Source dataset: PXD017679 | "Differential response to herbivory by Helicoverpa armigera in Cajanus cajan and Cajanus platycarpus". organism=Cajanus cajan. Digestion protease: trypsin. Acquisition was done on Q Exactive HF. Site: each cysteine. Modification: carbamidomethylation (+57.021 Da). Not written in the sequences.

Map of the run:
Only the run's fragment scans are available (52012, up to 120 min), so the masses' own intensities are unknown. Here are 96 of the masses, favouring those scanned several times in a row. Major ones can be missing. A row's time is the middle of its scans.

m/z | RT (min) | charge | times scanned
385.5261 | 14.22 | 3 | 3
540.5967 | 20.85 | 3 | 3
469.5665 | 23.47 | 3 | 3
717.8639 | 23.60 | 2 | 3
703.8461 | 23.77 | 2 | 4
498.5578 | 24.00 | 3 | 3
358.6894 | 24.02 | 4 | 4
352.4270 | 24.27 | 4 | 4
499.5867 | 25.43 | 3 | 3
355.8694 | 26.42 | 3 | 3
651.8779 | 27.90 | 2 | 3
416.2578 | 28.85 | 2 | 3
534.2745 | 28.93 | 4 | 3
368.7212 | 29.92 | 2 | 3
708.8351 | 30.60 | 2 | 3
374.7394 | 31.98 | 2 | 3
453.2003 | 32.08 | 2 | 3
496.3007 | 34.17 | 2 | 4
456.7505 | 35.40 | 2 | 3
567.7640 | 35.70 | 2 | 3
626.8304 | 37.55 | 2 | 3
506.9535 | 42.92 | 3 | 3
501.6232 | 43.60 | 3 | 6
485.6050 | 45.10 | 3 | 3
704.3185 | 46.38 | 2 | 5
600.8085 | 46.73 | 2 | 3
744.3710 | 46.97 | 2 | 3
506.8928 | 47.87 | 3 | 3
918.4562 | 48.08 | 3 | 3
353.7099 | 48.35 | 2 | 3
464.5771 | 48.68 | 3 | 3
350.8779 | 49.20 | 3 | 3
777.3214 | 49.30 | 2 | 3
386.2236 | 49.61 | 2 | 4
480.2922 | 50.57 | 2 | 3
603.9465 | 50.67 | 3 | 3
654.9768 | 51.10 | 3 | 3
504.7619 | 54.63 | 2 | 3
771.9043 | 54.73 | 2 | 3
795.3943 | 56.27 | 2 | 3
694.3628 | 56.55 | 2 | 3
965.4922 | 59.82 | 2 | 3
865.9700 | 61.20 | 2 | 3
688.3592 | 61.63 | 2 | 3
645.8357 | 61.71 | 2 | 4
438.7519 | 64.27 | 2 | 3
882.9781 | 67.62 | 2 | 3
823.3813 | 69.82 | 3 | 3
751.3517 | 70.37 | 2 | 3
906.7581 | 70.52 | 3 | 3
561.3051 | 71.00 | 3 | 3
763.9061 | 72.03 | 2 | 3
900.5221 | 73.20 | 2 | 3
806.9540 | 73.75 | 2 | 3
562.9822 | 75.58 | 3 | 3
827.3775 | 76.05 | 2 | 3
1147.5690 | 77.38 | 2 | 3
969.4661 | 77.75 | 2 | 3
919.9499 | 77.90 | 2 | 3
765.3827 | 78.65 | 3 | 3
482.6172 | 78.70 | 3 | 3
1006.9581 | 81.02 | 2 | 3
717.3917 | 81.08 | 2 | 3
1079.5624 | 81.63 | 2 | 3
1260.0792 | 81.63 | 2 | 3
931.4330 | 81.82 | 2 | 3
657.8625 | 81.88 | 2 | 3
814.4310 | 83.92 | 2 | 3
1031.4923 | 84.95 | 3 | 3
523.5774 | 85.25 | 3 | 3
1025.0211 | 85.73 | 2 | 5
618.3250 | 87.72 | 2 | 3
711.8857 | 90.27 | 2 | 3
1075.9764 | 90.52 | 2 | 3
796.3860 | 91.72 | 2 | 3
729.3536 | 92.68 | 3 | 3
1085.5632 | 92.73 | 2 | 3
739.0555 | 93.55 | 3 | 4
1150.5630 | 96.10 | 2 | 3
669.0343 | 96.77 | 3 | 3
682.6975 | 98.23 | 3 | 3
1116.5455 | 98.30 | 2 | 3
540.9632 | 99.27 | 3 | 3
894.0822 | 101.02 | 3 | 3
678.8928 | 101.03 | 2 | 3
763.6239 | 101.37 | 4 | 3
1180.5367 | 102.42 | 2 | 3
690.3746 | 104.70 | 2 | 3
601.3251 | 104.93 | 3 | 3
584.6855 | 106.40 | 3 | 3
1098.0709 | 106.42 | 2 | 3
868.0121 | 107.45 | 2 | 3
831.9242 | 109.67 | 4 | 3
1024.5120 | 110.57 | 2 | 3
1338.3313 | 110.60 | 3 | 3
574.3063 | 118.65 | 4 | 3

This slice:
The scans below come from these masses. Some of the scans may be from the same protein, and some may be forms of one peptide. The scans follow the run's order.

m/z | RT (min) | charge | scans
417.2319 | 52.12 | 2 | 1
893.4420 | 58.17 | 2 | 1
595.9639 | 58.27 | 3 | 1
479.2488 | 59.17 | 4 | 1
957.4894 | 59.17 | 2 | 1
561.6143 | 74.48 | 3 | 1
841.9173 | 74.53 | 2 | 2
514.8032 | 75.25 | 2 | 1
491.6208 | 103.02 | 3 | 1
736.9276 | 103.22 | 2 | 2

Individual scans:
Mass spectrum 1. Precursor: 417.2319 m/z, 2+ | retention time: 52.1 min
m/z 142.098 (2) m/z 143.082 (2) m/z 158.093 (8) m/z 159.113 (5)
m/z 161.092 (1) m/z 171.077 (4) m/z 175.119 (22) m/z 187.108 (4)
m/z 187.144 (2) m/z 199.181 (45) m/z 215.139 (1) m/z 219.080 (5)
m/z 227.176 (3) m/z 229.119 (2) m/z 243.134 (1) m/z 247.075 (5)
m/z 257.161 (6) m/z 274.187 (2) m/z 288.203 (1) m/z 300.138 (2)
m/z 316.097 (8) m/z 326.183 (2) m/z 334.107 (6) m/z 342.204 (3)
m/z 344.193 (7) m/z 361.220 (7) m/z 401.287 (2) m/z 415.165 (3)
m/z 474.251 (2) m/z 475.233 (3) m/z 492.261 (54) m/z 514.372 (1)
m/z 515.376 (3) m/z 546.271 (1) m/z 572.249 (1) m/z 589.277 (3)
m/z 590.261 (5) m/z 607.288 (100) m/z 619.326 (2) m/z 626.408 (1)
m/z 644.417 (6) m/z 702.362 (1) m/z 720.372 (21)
Explained peaks: 175.119 = y1 +R; 274.187 = y2 +V; 361.220 = y3 +S; 492.261 = y4 +M; 607.288 = y5 +D; 720.372 = y6 +I; 227.176 = b2 +LI; 342.204 = b3 +D; 158.093 = y1-17; 257.161 = y2-17; 344.193 = y3-17; 474.251 = y4-18; 475.233 = y4-17; 589.277 = y5-18; 590.261 = y5-17; 702.362 = y6-18; 199.181 = a2; 159.113 = internal SV-28; 187.108 = internal SV; 219.080 = internal MS; 229.119 = internal ID; 247.075 = internal DM; 316.097 = internal DMS-18; 334.107 = internal DMS
Top hit: LIDMSVR
Confidence: confident, 99%
Protein: ATP synthase delta chain, chloroplastic (KK1_008212, A0A151U827)

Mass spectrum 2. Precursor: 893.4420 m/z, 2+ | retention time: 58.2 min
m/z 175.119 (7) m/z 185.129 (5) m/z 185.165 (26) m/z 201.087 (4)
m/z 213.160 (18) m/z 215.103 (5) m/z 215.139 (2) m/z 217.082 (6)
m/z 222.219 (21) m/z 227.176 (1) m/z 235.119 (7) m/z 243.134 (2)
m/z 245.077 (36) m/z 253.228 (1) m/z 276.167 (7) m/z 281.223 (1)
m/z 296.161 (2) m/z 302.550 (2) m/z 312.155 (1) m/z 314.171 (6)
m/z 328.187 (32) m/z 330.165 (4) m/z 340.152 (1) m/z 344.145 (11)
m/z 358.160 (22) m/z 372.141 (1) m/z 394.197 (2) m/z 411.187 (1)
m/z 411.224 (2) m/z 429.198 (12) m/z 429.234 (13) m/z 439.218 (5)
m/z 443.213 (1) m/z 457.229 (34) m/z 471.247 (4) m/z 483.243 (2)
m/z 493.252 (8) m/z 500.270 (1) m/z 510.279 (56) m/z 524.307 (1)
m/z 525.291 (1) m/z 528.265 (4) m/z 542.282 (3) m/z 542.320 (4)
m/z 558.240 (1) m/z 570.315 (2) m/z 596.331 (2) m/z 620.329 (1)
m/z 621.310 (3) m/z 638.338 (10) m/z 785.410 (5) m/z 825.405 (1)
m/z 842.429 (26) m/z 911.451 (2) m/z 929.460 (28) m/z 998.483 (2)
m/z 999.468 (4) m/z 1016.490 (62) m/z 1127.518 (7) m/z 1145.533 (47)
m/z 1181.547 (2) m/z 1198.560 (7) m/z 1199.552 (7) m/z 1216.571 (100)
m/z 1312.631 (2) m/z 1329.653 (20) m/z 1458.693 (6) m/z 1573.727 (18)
Explained peaks: 175.119 = y1 +R; 276.167 = y2 +T; 510.279 = y4 +PH; 638.338 = y5 +Q; 785.410 = y6 +F; 842.429 = y7 +G; 929.460 = y8 +S; 1016.490 = y9 +S; 1145.533 = y10 +E; 1216.571 = y11 +A; 1329.653 = y12 +I; 1458.693 = y13 +E; 1573.727 = y14 +D; 213.160 = b2 +LV; 328.187 = b3 +D; 457.229 = b4 +E; 570.315 = b5 +I; 493.252 = y4-17; 620.329 = y5-18; 621.310 = y5-17; 825.405 = y7-17; 911.451 = y8-18; 998.483 = y9-18; 999.468 = y9-17; 1127.518 = y10-18; 1198.560 = y11-18; 1199.552 = y11-17; 1312.631 = y12-17; 439.218 = b4-18; 185.165 = a2; 429.234 = a4; 542.320 = a5; 185.129 = internal IA; 201.087 = internal AE; 215.103 = internal VD; 215.139 = internal EI-28; 217.082 = internal ES; 235.119 = internal PH; 243.134 = internal EI; 245.077 = internal DE; 296.161 = internal EIA-18; 314.171 = internal EIA; 340.152 = internal DEI-18; 344.145 = internal VDE; 358.160 = internal DEI; 429.198 = internal DEIA; 443.213 = internal EIAE
Top hit: LVDEIAESSGFQPHTR
Confidence: confident, 99%
Protein: ATP synthase delta chain, chloroplastic (KK1_008212, A0A151U827)

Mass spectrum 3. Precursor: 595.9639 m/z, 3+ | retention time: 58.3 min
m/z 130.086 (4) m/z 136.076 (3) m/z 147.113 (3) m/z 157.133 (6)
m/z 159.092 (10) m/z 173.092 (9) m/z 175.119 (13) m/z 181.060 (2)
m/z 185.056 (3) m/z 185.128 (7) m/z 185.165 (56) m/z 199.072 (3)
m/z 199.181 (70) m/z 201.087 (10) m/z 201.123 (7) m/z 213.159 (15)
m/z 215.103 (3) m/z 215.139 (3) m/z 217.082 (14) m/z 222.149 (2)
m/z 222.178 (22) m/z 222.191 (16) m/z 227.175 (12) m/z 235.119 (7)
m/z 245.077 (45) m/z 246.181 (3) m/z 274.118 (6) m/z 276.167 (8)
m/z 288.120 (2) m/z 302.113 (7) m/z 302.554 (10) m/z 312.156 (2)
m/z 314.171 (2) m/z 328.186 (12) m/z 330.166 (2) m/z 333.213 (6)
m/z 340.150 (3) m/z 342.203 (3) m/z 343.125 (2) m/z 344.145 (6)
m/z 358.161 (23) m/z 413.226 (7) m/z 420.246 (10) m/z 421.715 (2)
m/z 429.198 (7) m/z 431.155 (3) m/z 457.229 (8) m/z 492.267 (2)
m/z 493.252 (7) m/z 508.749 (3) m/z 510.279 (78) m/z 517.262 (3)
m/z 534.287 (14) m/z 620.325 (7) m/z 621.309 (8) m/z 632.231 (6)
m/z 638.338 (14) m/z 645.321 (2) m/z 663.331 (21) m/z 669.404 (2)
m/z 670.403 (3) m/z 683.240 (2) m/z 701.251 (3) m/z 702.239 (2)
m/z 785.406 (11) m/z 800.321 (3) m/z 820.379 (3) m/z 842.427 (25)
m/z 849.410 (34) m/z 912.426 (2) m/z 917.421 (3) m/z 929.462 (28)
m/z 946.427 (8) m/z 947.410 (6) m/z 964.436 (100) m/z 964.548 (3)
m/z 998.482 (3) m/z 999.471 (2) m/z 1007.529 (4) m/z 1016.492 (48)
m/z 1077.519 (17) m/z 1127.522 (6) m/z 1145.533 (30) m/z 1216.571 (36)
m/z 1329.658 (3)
The same neutral mass as scan 2, at another charge and at about the same time. The peaks in common include scan 2's y5, y6, y7, y8, y9, y10, y11 and y12.
Explained peaks: 175.119 = y1 +R; 276.167 = y2 +T; 413.226 = y3 +H; 510.279 = y4 +P; 638.338 = y5 +Q; 785.406 = y6 +F; 842.427 = y7 +G; 421.715 = y7(2+); 929.462 = y8 +S; 1016.492 = y9 +S; 508.749 = y9(2+); 1145.533 = y10 +E; 1216.571 = y11 +A; 1329.658 = y12 +I; 213.159 = b2 +LV; 328.186 = b3 +D; 457.229 = b4 +E; 492.267 = y4-18; 493.252 = y4-17; 620.325 = y5-18; 621.309 = y5-17; 912.426 = y8-17; 998.482 = y9-18; 999.471 = y9-17; 1127.522 = y10-18; 185.165 = a2; 157.133 = internal IA-28; 173.092 = internal AE-28; 185.128 = internal IA; 199.072 = internal ES-18; 201.087 = internal AE; 215.103 = internal VD; 217.082 = internal ES; 235.119 = internal PH; 245.077 = internal DE; 288.120 = internal AES; 314.171 = internal EIA; 340.150 = internal DEI-18; 344.145 = internal VDE; 358.161 = internal DEI; 429.198 = internal DEIA
Top hit: LVDEIAESSGFQPHTR
Confidence: confident, 99%
Protein: ATP synthase delta chain, chloroplastic (KK1_008212, A0A151U827)
Likely co-fragmented peptide: IIDWENSSVK (2+), giving 147.113 = y1; 227.175 = b2; 246.181 = y2; 333.213 = y3; 342.203 = b3; 420.246 = y4; 534.287 = y5; 663.331 = y6; 849.410 = y7; 964.436 = y8; 1077.519 = y9

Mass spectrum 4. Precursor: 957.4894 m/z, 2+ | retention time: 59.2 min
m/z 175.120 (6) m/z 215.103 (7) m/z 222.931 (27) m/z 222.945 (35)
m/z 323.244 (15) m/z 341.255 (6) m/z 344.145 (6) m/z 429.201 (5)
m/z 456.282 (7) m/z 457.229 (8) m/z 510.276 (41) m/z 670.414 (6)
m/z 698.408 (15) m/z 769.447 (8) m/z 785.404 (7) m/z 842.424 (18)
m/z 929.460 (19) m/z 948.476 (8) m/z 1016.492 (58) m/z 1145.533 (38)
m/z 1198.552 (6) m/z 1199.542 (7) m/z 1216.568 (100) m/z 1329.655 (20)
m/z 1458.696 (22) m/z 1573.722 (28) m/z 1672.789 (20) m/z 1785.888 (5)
Against scan 3, this peptide measures about 128.09 Da heavier. Shared peaks include scan 3's y4, y6, y7, y8, y9, y10, y11 and y12. Moved by the same mass: scan 3's b2 to 341.255 (b3 here), b3 to 456.282 (b4 here).
Explained peaks: 175.120 = y1 +R; 510.276 = y4 +PHT; 785.404 = y6 +FQ; 842.424 = y7 +G; 929.460 = y8 +S; 1016.492 = y9 +S; 1145.533 = y10 +E; 1216.568 = y11 +A; 1329.655 = y12 +I; 1458.696 = y13 +E; 1573.722 = y14 +D; 1672.789 = y15 +V; 1785.888 = y16 +L; 341.255 = b3 +KLV; 456.282 = b4 +D; 698.408 = b6 +EI; 769.447 = b7 +A; 1198.552 = y11-18; 1199.542 = y11-17; 323.244 = b3-18; 670.414 = a6; 948.476 = precursor-18(2+); 215.103 = internal VD; 344.145 = internal VDE; 429.201 = internal DEIA; 457.229 = internal LVDE
Top hit: KLVDEIAESSGFQPHTR
Confidence: confident, 99%
Protein: ATP synthase delta chain, chloroplastic (KK1_008212, A0A151U827)

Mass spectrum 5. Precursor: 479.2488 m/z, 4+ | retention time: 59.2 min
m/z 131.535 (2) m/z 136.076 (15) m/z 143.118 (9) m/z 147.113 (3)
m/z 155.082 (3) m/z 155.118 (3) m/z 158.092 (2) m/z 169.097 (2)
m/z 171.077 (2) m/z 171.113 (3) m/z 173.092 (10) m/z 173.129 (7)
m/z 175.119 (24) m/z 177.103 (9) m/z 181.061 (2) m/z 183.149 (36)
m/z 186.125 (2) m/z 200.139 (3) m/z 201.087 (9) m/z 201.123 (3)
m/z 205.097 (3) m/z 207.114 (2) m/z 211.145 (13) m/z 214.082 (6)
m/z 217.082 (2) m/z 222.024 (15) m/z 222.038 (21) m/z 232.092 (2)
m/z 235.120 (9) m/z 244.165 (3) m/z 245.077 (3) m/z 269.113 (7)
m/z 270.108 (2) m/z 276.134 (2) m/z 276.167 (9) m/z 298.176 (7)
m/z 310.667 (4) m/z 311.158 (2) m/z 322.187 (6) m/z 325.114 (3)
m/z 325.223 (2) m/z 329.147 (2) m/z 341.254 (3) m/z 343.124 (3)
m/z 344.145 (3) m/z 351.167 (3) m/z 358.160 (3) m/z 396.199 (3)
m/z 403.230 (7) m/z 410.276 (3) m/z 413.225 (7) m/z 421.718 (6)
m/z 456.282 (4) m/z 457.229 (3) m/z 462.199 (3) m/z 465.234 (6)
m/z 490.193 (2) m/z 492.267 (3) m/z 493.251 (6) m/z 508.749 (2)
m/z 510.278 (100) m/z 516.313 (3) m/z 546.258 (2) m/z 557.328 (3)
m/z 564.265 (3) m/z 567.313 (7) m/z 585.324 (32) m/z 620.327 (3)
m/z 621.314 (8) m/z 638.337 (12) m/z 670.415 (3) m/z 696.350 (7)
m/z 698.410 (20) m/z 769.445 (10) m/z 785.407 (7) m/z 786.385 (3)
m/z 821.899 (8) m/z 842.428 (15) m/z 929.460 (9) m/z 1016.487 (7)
Same neutral mass as scan 4, in a different charge state and at about the same time. Recurring here: that scan's b6, b7, y1, y4, y6, y7, y8 and y9.
Explained peaks: 175.119 = y1 +R; 276.167 = y2 +T; 413.225 = y3 +H; 207.114 = y3(2+); 510.278 = y4 +P; 638.337 = y5 +Q; 785.407 = y6 +F; 842.428 = y7 +G; 421.718 = y7(2+); 929.460 = y8 +S; 465.234 = y8(2+); 1016.487 = y9 +S; 508.749 = y9(2+); 341.254 = b3 +KLV; 456.282 = b4 +D; 585.324 = b5 +E; 698.410 = b6 +I; 769.445 = b7 +A; 158.092 = y1-17; 396.199 = y3-17; 492.267 = y4-18; 493.251 = y4-17; 620.327 = y5-18; 621.314 = y5-17; 310.667 = y5-18(2+); 311.158 = y5-17(2+); 564.265 = y10-18(2+); 567.313 = b5-18; 557.328 = a5; 670.415 = a6; 173.092 = internal AE-28; 177.103 = internal GF-28; 201.087 = internal AE; 205.097 = internal GF; 214.082 = internal SSG-18; 217.082 = internal ES; 232.092 = internal SSG; 235.120 = internal PH; 245.077 = internal DE; 276.134 = internal FQ; 344.145 = internal VDE; 358.160 = internal DEI; 457.229 = internal LVDE
Top hit: KLVDEIAESSGFQPHTR
Confidence: confident, 99%
Protein: ATP synthase delta chain, chloroplastic (KK1_008212, A0A151U827)

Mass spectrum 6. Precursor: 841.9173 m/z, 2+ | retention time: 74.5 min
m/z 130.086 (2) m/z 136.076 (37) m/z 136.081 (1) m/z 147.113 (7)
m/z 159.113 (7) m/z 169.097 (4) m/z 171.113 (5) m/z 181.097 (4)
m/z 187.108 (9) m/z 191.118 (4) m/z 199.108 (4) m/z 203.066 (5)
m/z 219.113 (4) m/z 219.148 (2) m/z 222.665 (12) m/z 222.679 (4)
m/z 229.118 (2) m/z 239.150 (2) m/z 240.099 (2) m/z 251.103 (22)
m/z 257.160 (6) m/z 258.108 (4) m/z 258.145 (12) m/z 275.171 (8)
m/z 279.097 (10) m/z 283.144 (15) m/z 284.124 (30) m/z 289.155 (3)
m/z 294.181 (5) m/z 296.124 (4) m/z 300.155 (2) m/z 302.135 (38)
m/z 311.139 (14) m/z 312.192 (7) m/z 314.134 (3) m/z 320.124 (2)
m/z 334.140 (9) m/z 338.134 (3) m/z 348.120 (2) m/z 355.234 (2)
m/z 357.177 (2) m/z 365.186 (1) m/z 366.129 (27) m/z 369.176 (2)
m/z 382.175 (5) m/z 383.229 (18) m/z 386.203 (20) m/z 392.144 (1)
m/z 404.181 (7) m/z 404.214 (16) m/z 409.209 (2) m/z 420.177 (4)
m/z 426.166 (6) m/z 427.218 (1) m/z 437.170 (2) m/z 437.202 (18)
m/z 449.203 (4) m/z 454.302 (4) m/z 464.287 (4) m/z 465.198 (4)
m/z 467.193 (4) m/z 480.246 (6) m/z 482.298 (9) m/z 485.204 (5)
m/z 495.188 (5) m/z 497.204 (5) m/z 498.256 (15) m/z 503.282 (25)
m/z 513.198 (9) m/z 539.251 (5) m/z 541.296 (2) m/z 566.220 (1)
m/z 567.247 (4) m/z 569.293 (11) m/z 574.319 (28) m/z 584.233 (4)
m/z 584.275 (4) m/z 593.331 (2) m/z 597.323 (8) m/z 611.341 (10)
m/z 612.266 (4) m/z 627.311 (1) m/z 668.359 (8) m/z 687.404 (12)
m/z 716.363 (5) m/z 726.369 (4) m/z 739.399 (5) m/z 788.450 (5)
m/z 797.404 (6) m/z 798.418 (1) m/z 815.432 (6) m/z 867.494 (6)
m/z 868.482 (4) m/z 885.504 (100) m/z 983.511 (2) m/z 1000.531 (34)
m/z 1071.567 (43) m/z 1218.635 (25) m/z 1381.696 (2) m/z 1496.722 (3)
Explained peaks: 147.113 = y1 +K; 275.171 = y2 +Q; 404.214 = y3 +E; 503.282 = y4 +V; 574.319 = y5 +A; 687.404 = y6 +L; 788.450 = y7 +T; 885.504 = y8 +P; 1000.531 = y9 +D; 1071.567 = y10 +A; 1218.635 = y11 +F; 1381.696 = y12 +Y; 1496.722 = y13 +D; 187.108 = b2 +VS; 302.135 = b3 +D; 465.198 = b4 +Y; 612.266 = b5 +F; 130.086 = y1-17; 257.160 = y2-18; 258.145 = y2-17; 386.203 = y3-18; 867.494 = y8-18; 868.482 = y8-17; 983.511 = y9-17; 169.097 = b2-18; 284.124 = b3-18; 159.113 = a2; 437.202 = a4; 584.275 = a5; 171.113 = internal AV; 181.097 = internal PT-18; 191.118 = internal FA-28; 199.108 = internal PT; 203.066 = internal SD; 219.113 = internal FA; 229.118 = internal VE; 240.099 = internal EQ-18; 251.103 = internal DY-28; 258.108 = internal EQ; 279.097 = internal DY; 283.144 = internal YF-28; 294.181 = internal PTL-18; 296.124 = internal DPT-18; 300.155 = internal AVE; 311.139 = internal YF; 312.192 = internal PTL; 314.134 = internal DPT; 334.140 = internal FAD; 348.120 = internal SDY-18; 357.177 = internal VEQ; 366.129 = internal SDY; 382.175 = internal YFA; 383.229 = internal PTLA; 426.166 = internal DYF; 427.218 = internal DPTL; 482.298 = internal PTLAV; 497.204 = internal DYFA; 513.198 = internal SDYF; 611.341 = internal PTLAVE; 136.076 = imm. Y
Top hit: VSDYFADPTLAVEQK
Confidence: confident, 99%
Protein: ATP synthase delta chain, chloroplastic (KK1_008212, A0A151U827)

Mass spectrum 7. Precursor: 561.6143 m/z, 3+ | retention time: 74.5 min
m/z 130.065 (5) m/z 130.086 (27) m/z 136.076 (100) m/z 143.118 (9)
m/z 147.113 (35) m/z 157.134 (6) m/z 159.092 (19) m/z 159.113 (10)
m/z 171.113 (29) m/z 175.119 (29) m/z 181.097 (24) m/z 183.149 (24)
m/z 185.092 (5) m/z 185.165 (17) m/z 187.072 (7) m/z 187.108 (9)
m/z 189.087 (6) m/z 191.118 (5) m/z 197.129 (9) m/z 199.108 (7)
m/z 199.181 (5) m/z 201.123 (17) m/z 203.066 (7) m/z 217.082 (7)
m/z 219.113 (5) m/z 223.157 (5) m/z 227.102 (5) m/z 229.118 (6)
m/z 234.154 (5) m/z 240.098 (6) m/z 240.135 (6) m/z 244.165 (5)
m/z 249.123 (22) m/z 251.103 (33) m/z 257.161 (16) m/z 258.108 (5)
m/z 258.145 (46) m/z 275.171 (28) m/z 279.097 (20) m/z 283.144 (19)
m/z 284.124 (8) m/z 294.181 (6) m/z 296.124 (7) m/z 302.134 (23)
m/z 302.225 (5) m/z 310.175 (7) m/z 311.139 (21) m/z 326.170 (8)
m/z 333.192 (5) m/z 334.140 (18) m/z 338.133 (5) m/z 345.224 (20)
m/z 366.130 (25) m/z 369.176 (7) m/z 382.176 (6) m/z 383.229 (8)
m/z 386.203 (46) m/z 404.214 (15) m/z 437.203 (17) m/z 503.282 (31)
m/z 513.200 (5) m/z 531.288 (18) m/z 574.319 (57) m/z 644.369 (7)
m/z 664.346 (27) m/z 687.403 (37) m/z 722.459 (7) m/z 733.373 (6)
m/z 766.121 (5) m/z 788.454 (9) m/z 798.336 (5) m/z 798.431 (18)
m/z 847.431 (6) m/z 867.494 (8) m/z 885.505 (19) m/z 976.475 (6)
The same neutral mass as scan 6, in a different charge state and at about the same time. Shared peaks include that scan's y1, y2, y3, y4, y5, y6, y7 and y8.
Explained peaks: 147.113 = y1 +K; 275.171 = y2 +Q; 404.214 = y3 +E; 503.282 = y4 +V; 574.319 = y5 +A; 687.403 = y6 +L; 788.454 = y7 +T; 885.505 = y8 +P; 187.108 = b2 +VS; 302.134 = b3 +D; 798.336 = b7; 130.086 = y1-17; 257.161 = y2-18; 258.145 = y2-17; 386.203 = y3-18; 867.494 = y8-18; 284.124 = b3-18; 159.113 = a2; 143.118 = internal AV-28; 171.113 = internal AV; 181.097 = internal PT-18; 187.072 = internal AD; 191.118 = internal FA-28; 199.108 = internal PT; 201.123 = internal VE-28; 203.066 = internal SD; 219.113 = internal FA; 229.118 = internal VE; 240.098 = internal EQ-18; 251.103 = internal DY-28; 258.108 = internal EQ; 279.097 = internal DY; 283.144 = internal YF-28; 311.139 = internal YF; 334.140 = internal FAD; 366.130 = internal SDY; 382.176 = internal YFA; 383.229 = internal PTLA; 513.200 = internal SDYF; 136.076 = imm. Y
Top hit: VSDYFADPTLAVEQK
Confidence: confident, 99%
Protein: ATP synthase delta chain, chloroplastic (KK1_008212, A0A151U827)

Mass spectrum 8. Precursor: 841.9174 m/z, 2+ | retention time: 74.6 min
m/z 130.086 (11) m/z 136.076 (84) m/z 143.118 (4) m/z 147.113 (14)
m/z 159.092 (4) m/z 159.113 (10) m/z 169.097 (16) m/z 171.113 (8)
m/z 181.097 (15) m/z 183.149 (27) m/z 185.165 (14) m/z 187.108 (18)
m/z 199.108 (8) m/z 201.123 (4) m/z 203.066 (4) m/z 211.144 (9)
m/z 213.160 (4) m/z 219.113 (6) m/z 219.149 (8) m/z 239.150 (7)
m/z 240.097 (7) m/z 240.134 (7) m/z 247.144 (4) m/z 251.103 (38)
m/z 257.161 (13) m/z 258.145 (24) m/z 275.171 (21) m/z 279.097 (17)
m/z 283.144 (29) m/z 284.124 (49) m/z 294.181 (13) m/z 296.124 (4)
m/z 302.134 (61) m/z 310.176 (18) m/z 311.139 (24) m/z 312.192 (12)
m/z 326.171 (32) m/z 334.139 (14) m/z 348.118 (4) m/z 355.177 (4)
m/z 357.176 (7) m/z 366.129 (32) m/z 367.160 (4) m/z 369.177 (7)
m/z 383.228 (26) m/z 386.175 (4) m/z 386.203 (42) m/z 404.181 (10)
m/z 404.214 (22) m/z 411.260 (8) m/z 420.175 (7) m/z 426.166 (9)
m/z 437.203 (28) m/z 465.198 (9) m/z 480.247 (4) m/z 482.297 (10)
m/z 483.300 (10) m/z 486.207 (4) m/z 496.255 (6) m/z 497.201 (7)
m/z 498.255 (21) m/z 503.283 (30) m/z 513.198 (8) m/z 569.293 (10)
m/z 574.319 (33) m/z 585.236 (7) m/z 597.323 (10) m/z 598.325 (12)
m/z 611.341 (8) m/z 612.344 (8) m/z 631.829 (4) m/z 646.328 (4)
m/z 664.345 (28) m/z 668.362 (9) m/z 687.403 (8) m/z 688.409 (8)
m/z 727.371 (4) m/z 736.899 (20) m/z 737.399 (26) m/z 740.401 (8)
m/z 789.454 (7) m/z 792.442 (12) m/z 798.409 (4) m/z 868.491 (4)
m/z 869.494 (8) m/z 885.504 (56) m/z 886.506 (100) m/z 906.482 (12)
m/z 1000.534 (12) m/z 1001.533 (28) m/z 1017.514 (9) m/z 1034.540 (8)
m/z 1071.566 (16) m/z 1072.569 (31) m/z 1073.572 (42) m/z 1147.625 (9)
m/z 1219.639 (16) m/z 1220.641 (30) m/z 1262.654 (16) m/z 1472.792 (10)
The same precursor as scan 6 and at about the same time. The peaks in common include scan 6's y2, y3, y4, y5, y6, y8, y9 and y10.
Explained peaks: 147.113 = y1 +K; 275.171 = y2 +Q; 404.214 = y3 +E; 503.283 = y4 +V; 574.319 = y5 +A; 687.403 = y6 +L; 885.504 = y8 +PT; 1000.534 = y9 +D; 1071.566 = y10 +A; 187.108 = b2 +VS; 302.134 = b3 +D; 465.198 = b4 +Y; 130.086 = y1-17; 257.161 = y2-18; 258.145 = y2-17; 386.203 = y3-18; 169.097 = b2-18; 284.124 = b3-18; 159.113 = a2; 437.203 = a4; 294.181 = internal PTL-18; 312.192 = internal PTL; 334.139 = internal FAD; 348.118 = internal SDY-18; 357.176 = internal VEQ; 366.129 = internal SDY; 383.228 = internal PTLA; 426.166 = internal DYF; 482.297 = internal PTLAV; 497.201 = internal DYFA; 513.198 = internal SDYF; 611.341 = internal PTLAVE; 136.076 = imm. Y
Top hit: VSDYFADPTLAVEQK
Confidence: confident, 99%
Protein: ATP synthase delta chain, chloroplastic (KK1_008212, A0A151U827)

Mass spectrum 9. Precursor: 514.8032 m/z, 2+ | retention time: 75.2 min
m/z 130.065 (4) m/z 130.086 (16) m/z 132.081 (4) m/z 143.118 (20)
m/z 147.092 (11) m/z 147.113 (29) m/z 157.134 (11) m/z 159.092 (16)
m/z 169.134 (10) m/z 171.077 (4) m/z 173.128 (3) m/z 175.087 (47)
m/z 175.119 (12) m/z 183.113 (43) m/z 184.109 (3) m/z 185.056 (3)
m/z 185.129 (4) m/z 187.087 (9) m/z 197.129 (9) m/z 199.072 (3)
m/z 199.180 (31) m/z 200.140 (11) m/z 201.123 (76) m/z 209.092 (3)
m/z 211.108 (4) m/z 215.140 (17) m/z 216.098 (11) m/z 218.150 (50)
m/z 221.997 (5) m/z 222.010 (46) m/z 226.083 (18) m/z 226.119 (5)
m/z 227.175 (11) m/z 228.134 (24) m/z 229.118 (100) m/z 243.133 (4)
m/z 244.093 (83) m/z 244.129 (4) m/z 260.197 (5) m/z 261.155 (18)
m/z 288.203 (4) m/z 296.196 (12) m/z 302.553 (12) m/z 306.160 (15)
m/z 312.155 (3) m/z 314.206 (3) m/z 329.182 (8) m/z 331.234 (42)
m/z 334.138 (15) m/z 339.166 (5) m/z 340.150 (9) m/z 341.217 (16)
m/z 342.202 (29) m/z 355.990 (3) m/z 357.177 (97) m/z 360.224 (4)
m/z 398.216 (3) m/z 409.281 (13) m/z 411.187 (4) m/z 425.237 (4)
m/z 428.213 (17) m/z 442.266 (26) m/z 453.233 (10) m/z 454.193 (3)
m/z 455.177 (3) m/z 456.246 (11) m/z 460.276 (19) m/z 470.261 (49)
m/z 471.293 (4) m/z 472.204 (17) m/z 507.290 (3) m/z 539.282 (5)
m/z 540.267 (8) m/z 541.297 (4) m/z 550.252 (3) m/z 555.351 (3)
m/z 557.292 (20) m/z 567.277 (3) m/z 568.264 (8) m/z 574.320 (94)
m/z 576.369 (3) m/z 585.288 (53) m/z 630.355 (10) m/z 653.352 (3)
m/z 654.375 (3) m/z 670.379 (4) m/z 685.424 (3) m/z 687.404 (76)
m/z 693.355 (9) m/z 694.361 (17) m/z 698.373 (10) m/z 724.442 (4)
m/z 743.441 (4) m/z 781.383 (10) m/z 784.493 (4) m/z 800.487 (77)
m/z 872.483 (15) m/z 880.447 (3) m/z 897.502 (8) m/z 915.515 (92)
Explained peaks: 147.113 = y1 +K; 218.150 = y2 +A; 331.234 = y3 +I; 460.276 = y4 +E; 574.320 = y5 +N; 687.404 = y6 +I; 800.487 = y7 +L; 915.515 = y8 +D; 229.118 = b2 +ID; 342.202 = b3 +L; 698.373 = b6 +INE; 130.086 = y1-17; 200.140 = y2-18; 442.266 = y4-18; 557.292 = y5-17; 670.379 = y6-17; 897.502 = y8-18; 211.108 = b2-18; 201.123 = a2; 314.206 = a3; 157.134 = internal IA-28; 185.129 = internal IA; 199.180 = internal LI-28; 215.140 = internal EI-28; 216.098 = internal NE-28; 226.083 = internal NE-18; 227.175 = internal LI; 228.134 = internal IN; 243.133 = internal EI; 244.093 = internal NE; 339.166 = internal INE-18; 341.217 = internal LIN; 357.177 = internal INE; 428.213 = internal NEIA; 456.246 = internal DLIN; 470.261 = internal LINE
Top hit: IDLINEIAK
Confidence: confident, 99%
Protein: ATP synthase delta chain, chloroplastic (KK1_008212, A0A151U827)

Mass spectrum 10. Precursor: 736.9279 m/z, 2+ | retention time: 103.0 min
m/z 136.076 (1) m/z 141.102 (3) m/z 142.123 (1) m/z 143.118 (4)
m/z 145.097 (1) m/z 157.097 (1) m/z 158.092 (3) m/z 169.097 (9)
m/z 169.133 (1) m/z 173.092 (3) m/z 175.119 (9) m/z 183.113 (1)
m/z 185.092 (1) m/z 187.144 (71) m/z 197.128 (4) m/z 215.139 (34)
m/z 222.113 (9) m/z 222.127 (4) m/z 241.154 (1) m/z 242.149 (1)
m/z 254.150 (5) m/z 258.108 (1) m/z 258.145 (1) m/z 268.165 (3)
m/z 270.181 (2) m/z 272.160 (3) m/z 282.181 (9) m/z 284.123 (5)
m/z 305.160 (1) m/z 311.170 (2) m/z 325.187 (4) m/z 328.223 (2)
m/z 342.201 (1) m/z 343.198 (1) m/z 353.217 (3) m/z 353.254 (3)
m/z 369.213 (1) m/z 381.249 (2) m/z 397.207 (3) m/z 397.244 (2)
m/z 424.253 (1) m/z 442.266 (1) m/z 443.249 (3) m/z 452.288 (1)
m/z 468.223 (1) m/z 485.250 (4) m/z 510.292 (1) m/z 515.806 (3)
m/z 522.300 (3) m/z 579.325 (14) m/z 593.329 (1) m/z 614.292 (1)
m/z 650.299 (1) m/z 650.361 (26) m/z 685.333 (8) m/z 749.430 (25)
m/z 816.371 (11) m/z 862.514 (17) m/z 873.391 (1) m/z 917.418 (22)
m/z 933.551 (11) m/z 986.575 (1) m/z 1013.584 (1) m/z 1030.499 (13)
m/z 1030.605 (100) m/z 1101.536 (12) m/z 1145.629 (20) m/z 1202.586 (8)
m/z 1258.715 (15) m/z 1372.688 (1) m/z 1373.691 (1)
Explained peaks: 175.119 = y1 +R; 522.300 = y4 +FTV; 579.325 = y5 +G; 650.361 = y6 +A; 749.430 = y7 +V; 862.514 = y8 +L; 933.551 = y9 +A; 1030.605 = y10 +P; 515.806 = y10(2+); 1145.629 = y11 +D; 1258.715 = y12 +L; 215.139 = b2 +TL; 328.223 = b3 +L; 443.249 = b4 +D; 158.092 = y1-17; 1013.584 = y10-17; 197.128 = b2-18; 593.329 = b6-18; 187.144 = a2; 141.102 = internal PA-28; 169.097 = internal PA; 282.181 = internal PAL; 284.123 = internal DPA; 342.201 = internal LLD; 381.249 = internal PALV; 397.207 = internal LDPA; 452.288 = internal PALVA
Top hit: TLLDPALVAGFTVR
Confidence: confident, 99%
Protein: ATP synthase delta chain, chloroplastic (KK1_008212, A0A151U827)

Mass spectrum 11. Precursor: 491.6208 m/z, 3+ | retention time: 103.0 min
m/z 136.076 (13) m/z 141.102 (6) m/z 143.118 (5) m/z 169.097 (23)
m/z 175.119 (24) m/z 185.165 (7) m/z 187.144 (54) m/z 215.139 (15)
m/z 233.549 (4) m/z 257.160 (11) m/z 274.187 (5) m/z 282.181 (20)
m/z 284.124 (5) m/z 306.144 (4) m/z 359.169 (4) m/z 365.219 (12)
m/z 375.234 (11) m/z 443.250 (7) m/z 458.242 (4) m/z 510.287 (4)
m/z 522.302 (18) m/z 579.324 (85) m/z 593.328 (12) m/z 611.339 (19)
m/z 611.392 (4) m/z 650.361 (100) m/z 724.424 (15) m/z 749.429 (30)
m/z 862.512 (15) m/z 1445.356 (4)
The same neutral mass as scan 10, at another charge and at about the same time. The peaks in common include scan 10's b2, b4, y1, y4, y5, y6, y7 and y8.
Explained peaks: 175.119 = y1 +R; 274.187 = y2 +V; 375.234 = y3 +T; 522.302 = y4 +F; 579.324 = y5 +G; 650.361 = y6 +A; 749.429 = y7 +V; 862.512 = y8 +L; 215.139 = b2 +TL; 443.250 = b4 +LD; 611.339 = b6 +PA; 724.424 = b7 +L; 257.160 = y2-17; 593.328 = b6-18; 187.144 = a2; 141.102 = internal PA-28; 169.097 = internal PA; 282.181 = internal PAL; 284.124 = internal DPA; 306.144 = internal GFT
Top hit: TLLDPALVAGFTVR
Confidence: confident, 99%
Protein: ATP synthase delta chain, chloroplastic (KK1_008212, A0A151U827)

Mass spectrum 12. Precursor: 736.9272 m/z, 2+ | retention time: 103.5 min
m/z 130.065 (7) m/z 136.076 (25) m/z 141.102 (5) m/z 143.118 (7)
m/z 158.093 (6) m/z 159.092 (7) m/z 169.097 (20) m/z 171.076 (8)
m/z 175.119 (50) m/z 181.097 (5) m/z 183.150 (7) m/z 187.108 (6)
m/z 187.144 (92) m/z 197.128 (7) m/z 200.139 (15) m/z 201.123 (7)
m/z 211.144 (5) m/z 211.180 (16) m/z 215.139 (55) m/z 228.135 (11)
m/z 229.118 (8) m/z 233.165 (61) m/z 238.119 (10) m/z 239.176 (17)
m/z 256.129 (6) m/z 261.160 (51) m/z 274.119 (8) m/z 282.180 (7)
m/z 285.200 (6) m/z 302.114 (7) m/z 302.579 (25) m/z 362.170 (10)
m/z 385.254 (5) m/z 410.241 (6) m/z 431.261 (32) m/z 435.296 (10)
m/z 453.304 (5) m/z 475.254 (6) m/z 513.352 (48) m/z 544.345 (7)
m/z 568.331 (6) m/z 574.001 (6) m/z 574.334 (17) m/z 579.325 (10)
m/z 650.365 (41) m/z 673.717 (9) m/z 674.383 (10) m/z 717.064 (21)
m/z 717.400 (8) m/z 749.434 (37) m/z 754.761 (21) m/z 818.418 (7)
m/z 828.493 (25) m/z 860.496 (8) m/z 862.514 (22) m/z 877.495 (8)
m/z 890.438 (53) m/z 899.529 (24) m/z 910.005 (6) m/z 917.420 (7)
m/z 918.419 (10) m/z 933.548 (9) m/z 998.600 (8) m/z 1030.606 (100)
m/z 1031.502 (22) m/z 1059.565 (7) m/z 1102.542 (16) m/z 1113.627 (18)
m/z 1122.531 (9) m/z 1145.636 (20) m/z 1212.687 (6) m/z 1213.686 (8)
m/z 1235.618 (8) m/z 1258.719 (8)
Same neutral mass as scan 11, at another charge and at about the same time. Shared peaks include that scan's b2, y1, y5, y6, y7 and y8.
Explained peaks: 175.119 = y1 +R; 579.325 = y5; 650.365 = y6 +A; 749.434 = y7 +V; 862.514 = y8 +L; 933.548 = y9 +A; 1030.606 = y10 +P; 1145.636 = y11 +D; 1258.719 = y12 +L; 215.139 = b2 +TL; 158.093 = y1-17; 197.128 = b2-18; 187.144 = a2; 228.135 = internal VAG; 282.180 = internal PAL
Top hit: TLLDPALVAGFTVR
Confidence: confident, 99%
Protein: ATP synthase delta chain, chloroplastic (KK1_008212, A0A151U827)

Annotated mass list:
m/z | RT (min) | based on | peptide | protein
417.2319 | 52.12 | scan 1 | LIDMSVR | ATP synthase delta chain, chloroplastic (A0A151U827)
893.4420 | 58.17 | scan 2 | LVDEIAESSGFQPHTR | ATP synthase delta chain, chloroplastic (A0A151U827)
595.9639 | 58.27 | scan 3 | LVDEIAESSGFQPHTR | ATP synthase delta chain, chloroplastic (A0A151U827)
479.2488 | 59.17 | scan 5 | KLVDEIAESSGFQPHTR | ATP synthase delta chain, chloroplastic (A0A151U827)
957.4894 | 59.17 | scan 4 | KLVDEIAESSGFQPHTR | ATP synthase delta chain, chloroplastic (A0A151U827)
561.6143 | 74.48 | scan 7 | VSDYFADPTLAVEQK | ATP synthase delta chain, chloroplastic (A0A151U827)
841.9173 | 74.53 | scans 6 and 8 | VSDYFADPTLAVEQK | ATP synthase delta chain, chloroplastic (A0A151U827)
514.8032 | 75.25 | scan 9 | IDLINEIAK | ATP synthase delta chain, chloroplastic (A0A151U827)
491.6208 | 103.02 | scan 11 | TLLDPALVAGFTVR | ATP synthase delta chain, chloroplastic (A0A151U827)
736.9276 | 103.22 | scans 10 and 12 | TLLDPALVAGFTVR | ATP synthase delta chain, chloroplastic (A0A151U827)

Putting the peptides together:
- Scans 1, 2, 3, 4, 5, 6, 7, 8, 9, 10, 11 and 12: 6 peptides of ATP synthase delta chain, chloroplastic (KK1_008212, A0A151U827). These scans cover residues 105-119, 121-137, 149-157, 205-218 and 226-232 of its 251 residues.